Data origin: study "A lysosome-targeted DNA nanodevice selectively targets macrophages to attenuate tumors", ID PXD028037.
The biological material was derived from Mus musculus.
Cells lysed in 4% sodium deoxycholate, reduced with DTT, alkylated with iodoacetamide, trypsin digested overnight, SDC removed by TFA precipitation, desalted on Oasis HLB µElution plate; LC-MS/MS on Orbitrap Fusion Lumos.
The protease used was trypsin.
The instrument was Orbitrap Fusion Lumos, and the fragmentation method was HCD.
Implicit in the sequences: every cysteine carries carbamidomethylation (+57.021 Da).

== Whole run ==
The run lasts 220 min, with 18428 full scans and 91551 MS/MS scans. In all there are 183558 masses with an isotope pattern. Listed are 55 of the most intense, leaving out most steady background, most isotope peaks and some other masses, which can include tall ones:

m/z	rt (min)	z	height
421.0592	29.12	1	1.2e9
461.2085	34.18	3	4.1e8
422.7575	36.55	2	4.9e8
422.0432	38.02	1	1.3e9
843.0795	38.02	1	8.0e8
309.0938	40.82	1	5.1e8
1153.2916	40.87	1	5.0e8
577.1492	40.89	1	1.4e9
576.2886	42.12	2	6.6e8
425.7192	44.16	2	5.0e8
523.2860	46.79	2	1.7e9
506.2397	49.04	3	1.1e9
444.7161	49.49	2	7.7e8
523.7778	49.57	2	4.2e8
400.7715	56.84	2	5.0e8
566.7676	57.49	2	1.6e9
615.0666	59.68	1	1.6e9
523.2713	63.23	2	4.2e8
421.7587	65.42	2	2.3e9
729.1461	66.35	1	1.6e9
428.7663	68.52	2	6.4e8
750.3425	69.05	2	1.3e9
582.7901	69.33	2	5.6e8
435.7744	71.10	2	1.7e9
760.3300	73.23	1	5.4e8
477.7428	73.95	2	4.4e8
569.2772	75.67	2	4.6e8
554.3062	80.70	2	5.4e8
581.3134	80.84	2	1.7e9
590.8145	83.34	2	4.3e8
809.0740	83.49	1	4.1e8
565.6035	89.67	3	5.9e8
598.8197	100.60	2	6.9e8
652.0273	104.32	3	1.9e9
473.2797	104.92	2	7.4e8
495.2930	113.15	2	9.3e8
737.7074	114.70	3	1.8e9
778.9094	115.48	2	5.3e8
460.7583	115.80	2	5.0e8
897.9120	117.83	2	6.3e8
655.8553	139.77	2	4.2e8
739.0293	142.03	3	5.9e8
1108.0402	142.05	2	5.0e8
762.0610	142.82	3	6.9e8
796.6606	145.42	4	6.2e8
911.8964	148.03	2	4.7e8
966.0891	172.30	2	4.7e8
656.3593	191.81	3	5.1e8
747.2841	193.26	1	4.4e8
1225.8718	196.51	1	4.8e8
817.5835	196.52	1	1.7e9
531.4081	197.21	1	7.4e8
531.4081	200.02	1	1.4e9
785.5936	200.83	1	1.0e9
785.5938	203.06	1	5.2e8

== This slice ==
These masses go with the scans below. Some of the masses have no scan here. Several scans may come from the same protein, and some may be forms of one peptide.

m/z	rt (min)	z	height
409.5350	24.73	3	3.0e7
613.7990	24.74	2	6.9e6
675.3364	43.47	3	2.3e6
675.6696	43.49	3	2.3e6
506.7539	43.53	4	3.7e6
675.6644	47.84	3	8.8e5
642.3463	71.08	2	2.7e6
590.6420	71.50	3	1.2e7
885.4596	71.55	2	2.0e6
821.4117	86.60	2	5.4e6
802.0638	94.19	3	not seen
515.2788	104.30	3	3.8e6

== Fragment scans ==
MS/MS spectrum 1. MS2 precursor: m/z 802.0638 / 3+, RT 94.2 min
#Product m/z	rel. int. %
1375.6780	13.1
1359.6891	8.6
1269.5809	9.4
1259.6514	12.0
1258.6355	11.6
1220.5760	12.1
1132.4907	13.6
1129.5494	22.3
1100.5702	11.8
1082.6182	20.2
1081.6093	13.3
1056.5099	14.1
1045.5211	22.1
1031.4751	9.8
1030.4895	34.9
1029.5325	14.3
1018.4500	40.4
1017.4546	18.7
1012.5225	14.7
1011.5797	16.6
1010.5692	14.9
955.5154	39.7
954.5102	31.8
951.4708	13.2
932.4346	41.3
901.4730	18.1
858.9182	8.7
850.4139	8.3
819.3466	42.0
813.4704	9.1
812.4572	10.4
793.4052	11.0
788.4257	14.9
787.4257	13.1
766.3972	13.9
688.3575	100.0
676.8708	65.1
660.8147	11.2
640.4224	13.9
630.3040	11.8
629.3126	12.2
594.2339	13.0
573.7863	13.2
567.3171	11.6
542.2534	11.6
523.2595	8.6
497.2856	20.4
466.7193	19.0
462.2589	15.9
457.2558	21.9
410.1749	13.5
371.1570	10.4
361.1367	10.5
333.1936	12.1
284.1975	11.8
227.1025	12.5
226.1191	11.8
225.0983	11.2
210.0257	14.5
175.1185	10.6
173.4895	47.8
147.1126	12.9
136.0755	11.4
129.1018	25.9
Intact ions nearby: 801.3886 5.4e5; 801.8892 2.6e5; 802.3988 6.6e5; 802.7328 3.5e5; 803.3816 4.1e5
Candidate sequences: {"SHQN[Ammonia-loss]GSPQLLTGTAQNVPESLDK": 0.45, "SHQ[Ammonia-loss]NGSPQLLTGTAQNVPESLDK": 0.25, "anything else": 0.30}
Too few site-determining ions to place the modification firmly.
Source protein: Nitric oxide synthase, inducible (Nos2, P29477), if the peptide is right
Ion assignments under the best match: 129.10 [y1-18]; 147.11 [y1]; 225.10 [b2]; 410.17 [b8^2]; 462.26 [y4]; 466.72 [b9^2]; 523.26 [b10^2]; 542.25 [int. PESLD]; 573.79 [b11^2]; 594.23 [b6]; 688.36 [y6]; 787.43 [y7]; 819.35 [b8]; 850.41 [b17-17^2]; 858.92 [b17^2]; 901.47 [y8]; 932.43 [b9]; 1029.53 [y9]; 1045.52 [b10]; 1100.57 [y10]; 1129.55 [b22^2]; 1258.64 [y12]; 1359.69 [y13]; 1375.68 [b14]

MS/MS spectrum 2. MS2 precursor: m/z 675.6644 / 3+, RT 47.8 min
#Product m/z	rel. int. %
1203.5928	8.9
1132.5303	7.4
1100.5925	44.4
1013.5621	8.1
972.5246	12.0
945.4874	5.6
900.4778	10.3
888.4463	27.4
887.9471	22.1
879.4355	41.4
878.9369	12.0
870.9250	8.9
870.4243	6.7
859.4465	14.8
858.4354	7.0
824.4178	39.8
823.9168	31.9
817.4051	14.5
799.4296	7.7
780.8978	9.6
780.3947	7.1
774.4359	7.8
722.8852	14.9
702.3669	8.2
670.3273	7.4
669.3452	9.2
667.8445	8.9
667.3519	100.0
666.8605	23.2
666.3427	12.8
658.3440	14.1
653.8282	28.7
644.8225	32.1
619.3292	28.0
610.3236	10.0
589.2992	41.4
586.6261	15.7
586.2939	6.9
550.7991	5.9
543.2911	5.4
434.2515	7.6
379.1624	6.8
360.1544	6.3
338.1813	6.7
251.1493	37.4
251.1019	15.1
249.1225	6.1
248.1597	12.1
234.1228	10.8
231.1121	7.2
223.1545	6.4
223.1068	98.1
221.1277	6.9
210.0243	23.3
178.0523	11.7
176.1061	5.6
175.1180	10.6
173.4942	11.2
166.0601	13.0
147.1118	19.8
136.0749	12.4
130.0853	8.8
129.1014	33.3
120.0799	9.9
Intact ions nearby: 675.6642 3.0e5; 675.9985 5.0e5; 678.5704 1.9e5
Candidate sequences: {"SYQSDLKEEKDINN[Deamidated]NVK": 0.35, "SYQSDLKEEKDIN[Deamidated]NNVK": 0.30, "SYQSDLKEEKDINNN[Deamidated]VK": 0.25}
Too few site-determining ions to place the modification firmly.
Source protein: Nitric oxide synthase, inducible (Nos2, P29477)
Ion assignments under the best match: 129.10 [y1-18]; 130.09 [y1-17]; 136.07 [imm. Y]; 147.11 [y1]; 223.11 [a2]; 251.10 [b2]; 379.16 [b3]; 589.30 [y5]; 666.34 [y11^2]; 702.37 [y6]; 722.89 [y12^2]; 780.39 [y13^2]; 780.90 [y13^2+i]; 817.41 [y7]; 823.92 [y14^2]; 824.42 [y14^2+i]; 878.94 [y15-18^2]; 879.44 [y15-17^2]; 887.95 [y15^2]; 888.45 [y15^2+i]; 945.49 [y8]; 1203.59 [y10]

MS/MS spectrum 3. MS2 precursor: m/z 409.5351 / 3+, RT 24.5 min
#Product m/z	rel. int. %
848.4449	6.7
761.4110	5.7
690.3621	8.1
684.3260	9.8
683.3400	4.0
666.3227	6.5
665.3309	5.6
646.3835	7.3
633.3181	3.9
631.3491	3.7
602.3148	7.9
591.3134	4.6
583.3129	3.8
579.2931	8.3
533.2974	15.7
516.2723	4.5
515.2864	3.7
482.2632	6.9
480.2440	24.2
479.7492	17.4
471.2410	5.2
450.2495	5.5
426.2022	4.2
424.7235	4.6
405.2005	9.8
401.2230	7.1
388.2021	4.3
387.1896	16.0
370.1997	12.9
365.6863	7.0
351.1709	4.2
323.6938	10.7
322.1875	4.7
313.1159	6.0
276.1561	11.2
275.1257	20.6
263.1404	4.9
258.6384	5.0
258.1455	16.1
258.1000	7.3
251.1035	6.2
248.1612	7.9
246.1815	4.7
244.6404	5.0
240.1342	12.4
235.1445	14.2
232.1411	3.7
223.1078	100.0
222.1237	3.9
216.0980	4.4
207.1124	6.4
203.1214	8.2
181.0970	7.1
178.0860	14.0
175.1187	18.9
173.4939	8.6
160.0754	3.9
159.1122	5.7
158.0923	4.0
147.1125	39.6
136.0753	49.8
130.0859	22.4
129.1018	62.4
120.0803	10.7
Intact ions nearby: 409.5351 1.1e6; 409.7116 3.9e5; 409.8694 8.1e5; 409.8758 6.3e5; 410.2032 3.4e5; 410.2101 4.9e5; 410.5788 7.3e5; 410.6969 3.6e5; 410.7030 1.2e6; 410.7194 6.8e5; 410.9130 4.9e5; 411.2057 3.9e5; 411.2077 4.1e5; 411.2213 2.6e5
Candidate sequences: {"SYQSDLKEEK": 0.99}
Source protein: Nitric oxide synthase, inducible (Nos2, P29477)
Ion assignments: 129.10 [y1-18]; 130.09 [y1-17]; 136.08 [imm. Y]; 147.11 [y1]; 216.10 [int. QS]; 223.11 [a2]; 251.10 [b2]; 258.15 [y2-18]; 258.64 [y4-17^2]; 276.16 [y2]; 323.69 [y5^2]; 351.17 [a3]; 387.19 [y3-18]; 405.20 [y3]; 424.72 [y7^2]; 479.75 [y8-18^2]; 480.24 [y8-17^2]; 515.29 [y4-18]; 516.27 [y4-17]; 533.30 [y4]; 646.38 [y5]; 761.41 [y6]; 848.44 [y7]

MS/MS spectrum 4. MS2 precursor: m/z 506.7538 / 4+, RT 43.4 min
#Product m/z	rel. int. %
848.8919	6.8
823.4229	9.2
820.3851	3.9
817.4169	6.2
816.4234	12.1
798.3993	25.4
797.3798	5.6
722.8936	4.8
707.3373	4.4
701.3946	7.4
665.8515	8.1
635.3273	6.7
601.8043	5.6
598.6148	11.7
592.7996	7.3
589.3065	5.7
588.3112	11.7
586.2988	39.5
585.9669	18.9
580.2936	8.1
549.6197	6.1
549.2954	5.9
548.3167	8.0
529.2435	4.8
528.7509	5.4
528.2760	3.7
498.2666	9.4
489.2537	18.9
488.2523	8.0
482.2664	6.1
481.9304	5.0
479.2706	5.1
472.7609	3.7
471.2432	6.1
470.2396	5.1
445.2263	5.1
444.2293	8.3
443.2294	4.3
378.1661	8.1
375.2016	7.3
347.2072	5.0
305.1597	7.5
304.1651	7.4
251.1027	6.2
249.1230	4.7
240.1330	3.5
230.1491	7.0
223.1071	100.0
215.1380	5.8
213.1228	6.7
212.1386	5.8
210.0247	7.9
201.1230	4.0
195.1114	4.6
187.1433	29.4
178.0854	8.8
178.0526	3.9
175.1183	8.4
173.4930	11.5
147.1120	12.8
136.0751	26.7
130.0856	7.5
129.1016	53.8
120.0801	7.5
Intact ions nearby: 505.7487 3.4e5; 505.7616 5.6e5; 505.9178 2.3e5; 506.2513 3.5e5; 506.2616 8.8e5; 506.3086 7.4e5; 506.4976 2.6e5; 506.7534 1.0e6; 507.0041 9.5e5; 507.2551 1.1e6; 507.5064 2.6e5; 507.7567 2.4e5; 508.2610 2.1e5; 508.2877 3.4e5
Compared with scan 3, the neutral mass is about 797.40 Da heavier. Recurring here: that scan's b2 and y1. Moved by the same mass, divided by the ion's charge: that scan's y7^2 to 823.42 (y14^2 here).
Candidate sequences: {"SYQSDLKEEKDINNNVK": 0.99}
Source protein: Nitric oxide synthase, inducible (Nos2, P29477)
Ion assignments: 129.10 [y1-18]; 130.09 [y1-17]; 136.08 [imm. Y]; 147.11 [y1]; 223.11 [a2]; 251.10 [b2]; 444.23 [y15^4]; 472.76 [y8^2]; 481.93 [y12^3]; 482.27 [y12^3+i]; 528.28 [y9-18^2]; 588.31 [y5]; 592.80 [y10-18^2]; 601.80 [y10^2]; 665.85 [y11^2]; 701.39 [y6]; 816.42 [y7]; 823.42 [y14^2]

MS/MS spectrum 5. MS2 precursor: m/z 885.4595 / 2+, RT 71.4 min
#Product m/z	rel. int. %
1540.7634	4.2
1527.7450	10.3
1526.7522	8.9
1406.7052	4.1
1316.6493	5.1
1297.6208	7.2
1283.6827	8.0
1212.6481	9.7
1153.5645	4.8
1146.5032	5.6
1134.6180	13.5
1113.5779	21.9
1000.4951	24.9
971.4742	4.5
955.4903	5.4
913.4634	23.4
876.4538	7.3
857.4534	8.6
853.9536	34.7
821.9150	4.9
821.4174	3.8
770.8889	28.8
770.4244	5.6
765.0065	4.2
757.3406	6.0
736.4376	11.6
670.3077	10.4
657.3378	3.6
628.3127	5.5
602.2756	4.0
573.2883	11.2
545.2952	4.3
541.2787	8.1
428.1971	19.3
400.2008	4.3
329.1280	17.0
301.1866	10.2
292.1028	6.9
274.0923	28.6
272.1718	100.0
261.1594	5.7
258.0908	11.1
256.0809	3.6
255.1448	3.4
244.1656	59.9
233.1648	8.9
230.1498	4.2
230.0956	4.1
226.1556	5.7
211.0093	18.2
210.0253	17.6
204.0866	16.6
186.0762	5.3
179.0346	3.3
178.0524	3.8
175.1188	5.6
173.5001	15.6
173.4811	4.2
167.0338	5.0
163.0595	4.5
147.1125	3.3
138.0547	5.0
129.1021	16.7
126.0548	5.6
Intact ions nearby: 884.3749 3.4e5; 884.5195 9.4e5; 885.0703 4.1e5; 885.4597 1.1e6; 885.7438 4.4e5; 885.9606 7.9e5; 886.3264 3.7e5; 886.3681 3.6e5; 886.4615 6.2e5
Candidate sequences: {"KTPCAVLSPTIQDDPK": 0.99}
Source protein: Nitric oxide synthase, inducible (Nos2, P29477)
Ion assignments: 129.10 [y1-18]; 147.11 [y1]; 226.16 [y2-18]; 230.15 [b2]; 244.17 [y2]; 329.13 [int. PCA]; 428.20 [int. PCAV]; 541.28 [int. PCAVL]; 602.28 [y5]; 628.31 [int. PCAVLS]; 657.34 [b6]; 670.31 [int. PTIQDD]; 770.42 [b7]; 770.89 [y14^2]; 821.42 [y15^2]; 821.92 [y15^2+i]; 857.45 [b8]; 876.45 [prec-18^2]; 913.46 [y8]; 1000.50 [y9]; 1113.58 [y10]; 1212.65 [y11]; 1283.68 [y12]; 1526.75 [b14]; 1527.75 [b14+i]; 1540.76 [y14]

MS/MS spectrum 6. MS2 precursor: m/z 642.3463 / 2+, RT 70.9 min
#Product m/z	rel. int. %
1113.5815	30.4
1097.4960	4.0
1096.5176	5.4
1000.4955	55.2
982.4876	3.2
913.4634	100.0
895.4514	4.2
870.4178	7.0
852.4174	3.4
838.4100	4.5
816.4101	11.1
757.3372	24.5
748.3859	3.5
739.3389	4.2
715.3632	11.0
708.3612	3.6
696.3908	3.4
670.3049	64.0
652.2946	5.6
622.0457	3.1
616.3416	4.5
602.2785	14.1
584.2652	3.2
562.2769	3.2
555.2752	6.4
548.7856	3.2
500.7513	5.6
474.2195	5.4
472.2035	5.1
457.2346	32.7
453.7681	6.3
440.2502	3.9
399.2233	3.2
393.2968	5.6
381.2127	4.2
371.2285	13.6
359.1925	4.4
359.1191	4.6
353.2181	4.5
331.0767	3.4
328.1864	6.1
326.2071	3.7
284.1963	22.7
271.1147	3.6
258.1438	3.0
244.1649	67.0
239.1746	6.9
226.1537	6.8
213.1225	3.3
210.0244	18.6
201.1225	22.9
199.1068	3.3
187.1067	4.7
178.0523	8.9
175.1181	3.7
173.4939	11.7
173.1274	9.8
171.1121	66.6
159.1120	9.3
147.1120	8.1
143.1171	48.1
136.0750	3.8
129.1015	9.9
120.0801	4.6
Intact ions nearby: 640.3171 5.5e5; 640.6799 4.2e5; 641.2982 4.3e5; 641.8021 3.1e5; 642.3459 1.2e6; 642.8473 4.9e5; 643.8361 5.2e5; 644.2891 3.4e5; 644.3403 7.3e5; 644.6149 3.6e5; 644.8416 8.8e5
Relative to scan 5, this peptide measures about 486.23 Da lighter. The peaks in common include scan 5's y1, y2, y5, y8, y9 and y10. Moved by the same mass: scan 5's b6 to 171.11 (b2 here), b7 to 284.20 (b3 here), b8 to 371.23 (b4 here).
Candidate sequences: {"AVLSPTIQDDPK": 0.99}
Source protein: Nitric oxide synthase, inducible (Nos2, P29477)
Ion assignments: 129.10 [y1-18]; 143.12 [a2]; 147.11 [y1]; 171.11 [b2]; 173.13 [int. LS-28]; 199.11 [int. PT]; 201.12 [int. LS]; 226.15 [y2-18]; 244.16 [y2]; 284.20 [b3]; 353.22 [b4-18]; 359.12 [int. QDD]; 359.19 [y3]; 371.23 [b4]; 399.22 [int. LSPT]; 440.25 [int. PTIQ]; 457.23 [y8^2]; 472.20 [int. IQDD]; 474.22 [y4]; 500.75 [y9^2]; 548.79 [y10-17^2]; 555.28 [int. PTIQD]; 584.27 [y5-18]; 602.28 [y5]; 670.30 [int. PTIQDD]; 715.36 [y6]; 816.41 [y7]; 895.45 [y8-18]; 913.46 [y8]; 982.49 [y9-18]; 1000.50 [y9]; 1113.58 [y10]

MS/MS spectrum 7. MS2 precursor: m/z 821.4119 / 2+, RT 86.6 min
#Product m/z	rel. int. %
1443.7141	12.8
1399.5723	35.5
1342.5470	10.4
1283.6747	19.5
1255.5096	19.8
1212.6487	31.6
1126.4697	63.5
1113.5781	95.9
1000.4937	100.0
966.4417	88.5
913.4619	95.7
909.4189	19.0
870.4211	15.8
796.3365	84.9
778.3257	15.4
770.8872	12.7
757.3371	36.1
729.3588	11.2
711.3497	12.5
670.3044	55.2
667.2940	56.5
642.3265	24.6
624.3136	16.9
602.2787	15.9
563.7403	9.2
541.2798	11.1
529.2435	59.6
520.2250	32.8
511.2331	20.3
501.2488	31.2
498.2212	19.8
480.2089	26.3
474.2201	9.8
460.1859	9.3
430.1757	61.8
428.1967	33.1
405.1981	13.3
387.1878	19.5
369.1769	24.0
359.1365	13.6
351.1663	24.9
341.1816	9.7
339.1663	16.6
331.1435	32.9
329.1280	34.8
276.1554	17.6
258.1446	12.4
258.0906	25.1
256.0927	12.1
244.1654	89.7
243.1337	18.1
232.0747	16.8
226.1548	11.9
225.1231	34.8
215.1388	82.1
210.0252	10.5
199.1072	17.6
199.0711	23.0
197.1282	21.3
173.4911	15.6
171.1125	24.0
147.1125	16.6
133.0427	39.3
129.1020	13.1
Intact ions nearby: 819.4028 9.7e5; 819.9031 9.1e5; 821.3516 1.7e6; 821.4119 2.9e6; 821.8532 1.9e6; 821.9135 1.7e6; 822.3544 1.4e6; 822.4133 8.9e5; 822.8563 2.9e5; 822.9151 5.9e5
Against scan 5, this peptide measures about 128.10 Da lighter. The peaks in common include that scan's y2, y5, y8, y9, y10, y11, y12 and y14^2. Moved by the same mass: that scan's b6 to 529.24 (b5 here), b7 to 642.33 (b6 here), b8 to 729.36 (b7 here).
Candidate sequences: {"TPCAVLSPTIQDDPK": 0.99}
Source protein: Nitric oxide synthase, inducible (Nos2, P29477)
Ion assignments: 129.10 [y1-18]; 133.04 [imm. C(cam)]; 147.11 [y1]; 171.11 [a2]; 197.13 [int. TI-18]; 199.11 [b2]; 215.14 [int. TI]; 226.15 [y2-18]; 232.07 [int. CA]; 244.17 [y2]; 258.09 [int. PC]; 329.13 [int. PCA]; 331.14 [a3]; 341.18 [y3-18]; 359.14 [b3]; 428.20 [int. PCAV]; 430.18 [b4]; 474.22 [y4]; 501.25 [a5]; 511.23 [b5-18]; 529.24 [b5]; 541.28 [int. PCAVL]; 602.28 [y5]; 624.31 [b6-18]; 642.33 [b6]; 670.30 [int. PTIQDD]; 711.35 [b7-18]; 729.36 [b7]; 770.89 [y14^2]; 913.46 [y8]; 1000.49 [y9]; 1113.58 [y10]; 1212.65 [y11]; 1283.67 [y12]; 1443.71 [y13]
Looks chimeric with: ELGSECGIEFDEEK/2 at m/z 821.35, with 243.13 [b2]; 276.16 [y2]; 387.19 [b4]; 405.20 [y3]; 520.23 [y4]; 667.29 [y5]; 796.34 [y6]; 909.42 [y7]; 966.44 [y8]; 1126.47 [y9]; 1255.51 [y10]; 1342.55 [y11]; 1399.57 [y12]

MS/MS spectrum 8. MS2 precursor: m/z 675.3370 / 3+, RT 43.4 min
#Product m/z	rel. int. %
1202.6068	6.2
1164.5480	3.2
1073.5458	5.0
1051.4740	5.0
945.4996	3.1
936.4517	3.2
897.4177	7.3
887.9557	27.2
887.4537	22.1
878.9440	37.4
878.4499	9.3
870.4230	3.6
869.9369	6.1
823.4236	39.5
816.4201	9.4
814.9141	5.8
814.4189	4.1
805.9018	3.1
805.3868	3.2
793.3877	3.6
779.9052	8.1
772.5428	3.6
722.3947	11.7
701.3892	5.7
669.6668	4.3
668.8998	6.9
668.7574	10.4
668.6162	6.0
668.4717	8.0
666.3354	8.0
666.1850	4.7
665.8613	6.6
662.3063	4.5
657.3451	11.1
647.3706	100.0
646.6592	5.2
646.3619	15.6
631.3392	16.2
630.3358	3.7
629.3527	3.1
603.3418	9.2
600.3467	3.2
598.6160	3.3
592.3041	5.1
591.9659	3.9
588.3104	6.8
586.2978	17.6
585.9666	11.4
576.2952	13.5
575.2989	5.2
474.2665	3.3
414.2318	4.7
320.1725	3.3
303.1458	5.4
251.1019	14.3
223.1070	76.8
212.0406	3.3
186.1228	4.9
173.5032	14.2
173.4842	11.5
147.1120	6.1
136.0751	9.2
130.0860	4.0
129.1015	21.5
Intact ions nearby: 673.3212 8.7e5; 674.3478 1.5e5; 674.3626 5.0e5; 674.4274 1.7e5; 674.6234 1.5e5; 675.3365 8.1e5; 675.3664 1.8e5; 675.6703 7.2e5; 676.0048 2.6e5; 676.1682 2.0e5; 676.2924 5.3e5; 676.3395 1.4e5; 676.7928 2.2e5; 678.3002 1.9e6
Same neutral mass as scan 4, in a different charge state and at about the same time. The peaks in common include scan 4's b2, y1, y5, y6, y7 and y14^2.
Candidate sequences: {"SYQSDLKEEKDINNNVK": 0.99}
Source protein: Nitric oxide synthase, inducible (Nos2, P29477)
Ion assignments: 129.10 [y1-18]; 130.09 [y1-17]; 136.08 [imm. Y]; 147.11 [y1]; 223.11 [a2]; 251.10 [b2]; 474.27 [y4]; 588.31 [y5]; 591.97 [y15^3]; 592.30 [y15^3+i]; 657.35 [y11-17^2]; 662.31 [b11^2]; 669.67 [prec-17^3]; 701.39 [y6]; 722.39 [y12^2]; 779.91 [y13^2]; 814.42 [y14-18^2]; 814.91 [y14-17^2]; 816.42 [y7]; 823.42 [y14^2]; 878.45 [y15-18^2]; 878.94 [y15-17^2]; 887.45 [y15^2]; 887.96 [y15^2+i]; 1073.55 [y9]; 1202.61 [y10]

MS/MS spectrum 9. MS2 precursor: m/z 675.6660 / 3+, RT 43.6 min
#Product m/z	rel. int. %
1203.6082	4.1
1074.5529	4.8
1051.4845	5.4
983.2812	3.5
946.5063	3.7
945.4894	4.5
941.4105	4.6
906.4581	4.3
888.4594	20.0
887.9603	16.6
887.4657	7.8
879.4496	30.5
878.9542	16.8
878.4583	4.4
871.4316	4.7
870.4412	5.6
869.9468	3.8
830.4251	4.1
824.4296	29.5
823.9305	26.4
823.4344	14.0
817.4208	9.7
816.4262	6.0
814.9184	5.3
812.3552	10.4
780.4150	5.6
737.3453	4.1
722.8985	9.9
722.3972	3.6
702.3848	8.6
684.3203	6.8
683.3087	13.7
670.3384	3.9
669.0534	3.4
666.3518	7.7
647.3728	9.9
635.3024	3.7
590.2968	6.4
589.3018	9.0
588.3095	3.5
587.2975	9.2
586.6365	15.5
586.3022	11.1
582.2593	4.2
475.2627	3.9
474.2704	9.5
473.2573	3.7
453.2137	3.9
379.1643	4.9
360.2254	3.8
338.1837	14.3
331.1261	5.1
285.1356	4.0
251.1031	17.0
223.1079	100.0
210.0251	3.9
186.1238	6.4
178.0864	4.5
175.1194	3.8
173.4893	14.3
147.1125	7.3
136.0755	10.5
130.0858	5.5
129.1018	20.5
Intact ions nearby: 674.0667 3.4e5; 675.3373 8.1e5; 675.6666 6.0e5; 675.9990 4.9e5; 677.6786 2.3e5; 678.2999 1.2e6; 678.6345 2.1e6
Against scan 8, the neutral mass is about 0.99 Da heavier. Shared peaks include scan 8's b2, y1 and y4. Moved by the same mass: that scan's y5 to 589.30, y6 to 702.38, y7 to 817.42, y9 to 1074.55, y10 to 1203.61.
Candidate sequences: {"SYQSDLKEEKDIN[Deamidated]NNVK": 0.85, "SYQSDLKEEKDINN[Deamidated]NVK": 0.15}
Too few site-determining ions to place the modification firmly.
Source protein: Nitric oxide synthase, inducible (Nos2, P29477)
Ion assignments under the best match: 129.10 [y1-18]; 130.09 [y1-17]; 136.08 [imm. Y]; 147.11 [y1]; 223.11 [a2]; 251.10 [b2]; 331.13 [int. QSD]; 360.23 [y3]; 379.16 [b3]; 473.26 [y8^2]; 474.27 [y4]; 589.30 [y5]; 666.35 [y11^2]; 702.38 [y6]; 722.90 [y12^2]; 780.42 [y13^2]; 814.92 [y14-18^2]; 817.42 [y7]; 823.93 [y14^2]; 824.43 [y14^2+i]; 878.95 [y15-18^2]; 879.45 [y15-17^2]; 887.96 [y15^2]; 888.46 [y15^2+i]; 945.49 [y8]; 1074.55 [y9]; 1203.61 [y10]

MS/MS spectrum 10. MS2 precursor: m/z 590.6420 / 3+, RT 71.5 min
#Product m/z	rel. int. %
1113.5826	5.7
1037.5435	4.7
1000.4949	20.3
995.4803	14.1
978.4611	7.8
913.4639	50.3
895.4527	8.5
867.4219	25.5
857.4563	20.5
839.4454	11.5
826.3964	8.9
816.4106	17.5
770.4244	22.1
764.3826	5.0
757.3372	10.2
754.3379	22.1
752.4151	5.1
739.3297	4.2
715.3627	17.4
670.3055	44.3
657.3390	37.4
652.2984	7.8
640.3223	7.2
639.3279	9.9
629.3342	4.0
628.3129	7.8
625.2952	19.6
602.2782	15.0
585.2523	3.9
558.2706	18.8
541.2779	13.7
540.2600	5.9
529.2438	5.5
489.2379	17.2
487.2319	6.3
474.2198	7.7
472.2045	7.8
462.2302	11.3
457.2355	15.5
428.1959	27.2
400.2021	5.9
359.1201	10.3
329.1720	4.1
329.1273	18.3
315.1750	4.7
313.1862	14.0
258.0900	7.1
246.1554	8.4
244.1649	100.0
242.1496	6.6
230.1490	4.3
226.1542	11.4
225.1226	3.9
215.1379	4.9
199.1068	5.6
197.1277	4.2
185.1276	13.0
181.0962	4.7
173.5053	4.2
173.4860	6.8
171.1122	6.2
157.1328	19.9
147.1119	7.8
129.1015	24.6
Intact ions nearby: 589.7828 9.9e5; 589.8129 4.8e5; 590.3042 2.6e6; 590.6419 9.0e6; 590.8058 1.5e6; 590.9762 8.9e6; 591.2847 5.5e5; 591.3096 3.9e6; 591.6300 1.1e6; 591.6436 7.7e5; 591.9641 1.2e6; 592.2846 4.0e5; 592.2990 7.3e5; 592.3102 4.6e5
The same neutral mass as scan 5, at another charge and at about the same time. Shared peaks include scan 5's b7, b8, y1, y2, y5, y8, y9 and y10.
Candidate sequences: {"KTPCAVLSPTIQDDPK": 0.99}
Source protein: Nitric oxide synthase, inducible (Nos2, P29477)
Ion assignments: 129.10 [y1-18]; 147.11 [y1]; 171.11 [int. AV]; 181.10 [int. TP-18]; 197.13 [int. TI-18]; 199.11 [int. TP]; 215.14 [int. TI]; 226.15 [y2-18]; 230.15 [b2]; 242.15 [int. IQ]; 244.16 [y2]; 258.09 [int. PC]; 329.13 [int. PCA]; 329.17 [b6^2]; 359.12 [int. QDD]; 428.20 [int. PCAV]; 457.24 [y8^2]; 472.20 [int. IQDD]; 474.22 [y4]; 487.23 [b4]; 540.26 [b5-18]; 541.28 [int. PCAVL]; 558.27 [b5]; 585.25 [y5-17]; 602.28 [y5]; 628.31 [int. PCAVLS]; 639.33 [b6-18]; 657.34 [b6]; 670.31 [int. PTIQDD]; 715.36 [y6]; 752.42 [b7-18]; 770.42 [b7]; 816.41 [y7]; 839.45 [b8-18]; 857.46 [b8]; 895.45 [y8-18]; 913.46 [y8]; 1000.49 [y9]; 1037.54 [b10-18]; 1113.58 [y10]

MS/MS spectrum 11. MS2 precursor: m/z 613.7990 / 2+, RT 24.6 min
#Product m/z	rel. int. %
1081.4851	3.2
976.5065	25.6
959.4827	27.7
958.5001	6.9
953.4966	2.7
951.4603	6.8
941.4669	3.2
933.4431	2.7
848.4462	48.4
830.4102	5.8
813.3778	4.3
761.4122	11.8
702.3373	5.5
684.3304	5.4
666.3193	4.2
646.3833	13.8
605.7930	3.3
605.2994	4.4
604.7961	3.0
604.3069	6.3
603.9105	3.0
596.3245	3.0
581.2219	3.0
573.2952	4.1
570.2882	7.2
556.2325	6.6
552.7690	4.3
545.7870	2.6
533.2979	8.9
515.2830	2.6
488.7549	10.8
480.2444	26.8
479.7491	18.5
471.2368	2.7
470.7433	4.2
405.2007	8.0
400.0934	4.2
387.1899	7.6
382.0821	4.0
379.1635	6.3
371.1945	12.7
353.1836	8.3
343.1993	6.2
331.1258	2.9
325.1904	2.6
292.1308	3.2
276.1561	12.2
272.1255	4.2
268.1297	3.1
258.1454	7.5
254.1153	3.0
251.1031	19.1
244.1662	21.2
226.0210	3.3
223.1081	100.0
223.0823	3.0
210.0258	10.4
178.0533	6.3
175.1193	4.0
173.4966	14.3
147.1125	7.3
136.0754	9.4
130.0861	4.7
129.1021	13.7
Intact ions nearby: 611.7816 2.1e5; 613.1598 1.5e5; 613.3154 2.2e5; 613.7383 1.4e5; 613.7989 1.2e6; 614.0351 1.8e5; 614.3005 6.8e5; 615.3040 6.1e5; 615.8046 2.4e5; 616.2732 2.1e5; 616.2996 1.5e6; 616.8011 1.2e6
The same neutral mass as scan 3, at another charge and at about the same time. The peaks in common include scan 3's b2, y1, y2, y3, y4, y5, y6 and y7.
Candidate sequences: {"SYQSDLKEEK": 0.99}
Source protein: Nitric oxide synthase, inducible (Nos2, P29477)
Ion assignments: 129.10 [y1-18]; 130.09 [y1-17]; 136.08 [imm. Y]; 147.11 [y1]; 223.11 [a2]; 251.10 [b2]; 258.15 [y2-18]; 276.16 [y2]; 292.13 [int. YQ]; 331.13 [int. QSD]; 379.16 [b3]; 387.19 [y3-18]; 405.20 [y3]; 479.75 [y8-18^2]; 480.24 [y8-17^2]; 488.75 [y8^2]; 515.28 [y4-18]; 533.30 [y4]; 570.29 [y9^2]; 581.22 [b5]; 604.80 [prec-18^2]; 605.30 [prec-17^2]; 646.38 [y5]; 761.41 [y6]; 848.45 [y7]; 933.44 [b8-18]; 951.46 [b8]; 958.50 [y8-18]; 959.48 [y8-17]; 976.51 [y8]

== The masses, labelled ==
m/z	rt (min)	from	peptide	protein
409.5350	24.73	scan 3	SYQSDLKEEK	Nos2
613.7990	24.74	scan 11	SYQSDLKEEK	Nos2
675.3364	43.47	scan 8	SYQSDLKEEKDINNNVK	Nos2
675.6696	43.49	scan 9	SYQSDLKEEKDIN[Deamidated]NNVK (site uncertain)	Nos2
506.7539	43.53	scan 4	SYQSDLKEEKDINNNVK	Nos2
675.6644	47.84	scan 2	SYQSDLKEEKDINN[Deamidated]NVK (site uncertain)	Nos2
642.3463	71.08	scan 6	AVLSPTIQDDPK	Nos2
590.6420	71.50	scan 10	KTPCAVLSPTIQDDPK	Nos2
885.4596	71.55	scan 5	KTPCAVLSPTIQDDPK	Nos2
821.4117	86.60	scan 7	TPCAVLSPTIQDDPK	Nos2
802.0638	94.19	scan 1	SHQN[Ammonia-loss]GSPQLLTGTAQNVPESLDK (only a guess)	Nos2, if the peptide is right
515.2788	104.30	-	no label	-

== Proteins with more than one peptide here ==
- Scans 2, 3, 4, 5, 6, 7, 8, 9, 10 and 11: 5 peptides of Nitric oxide synthase, inducible (Nos2, P29477). These scans cover residues 13-45 of its 1144 residues. Scan 1 may belong here too.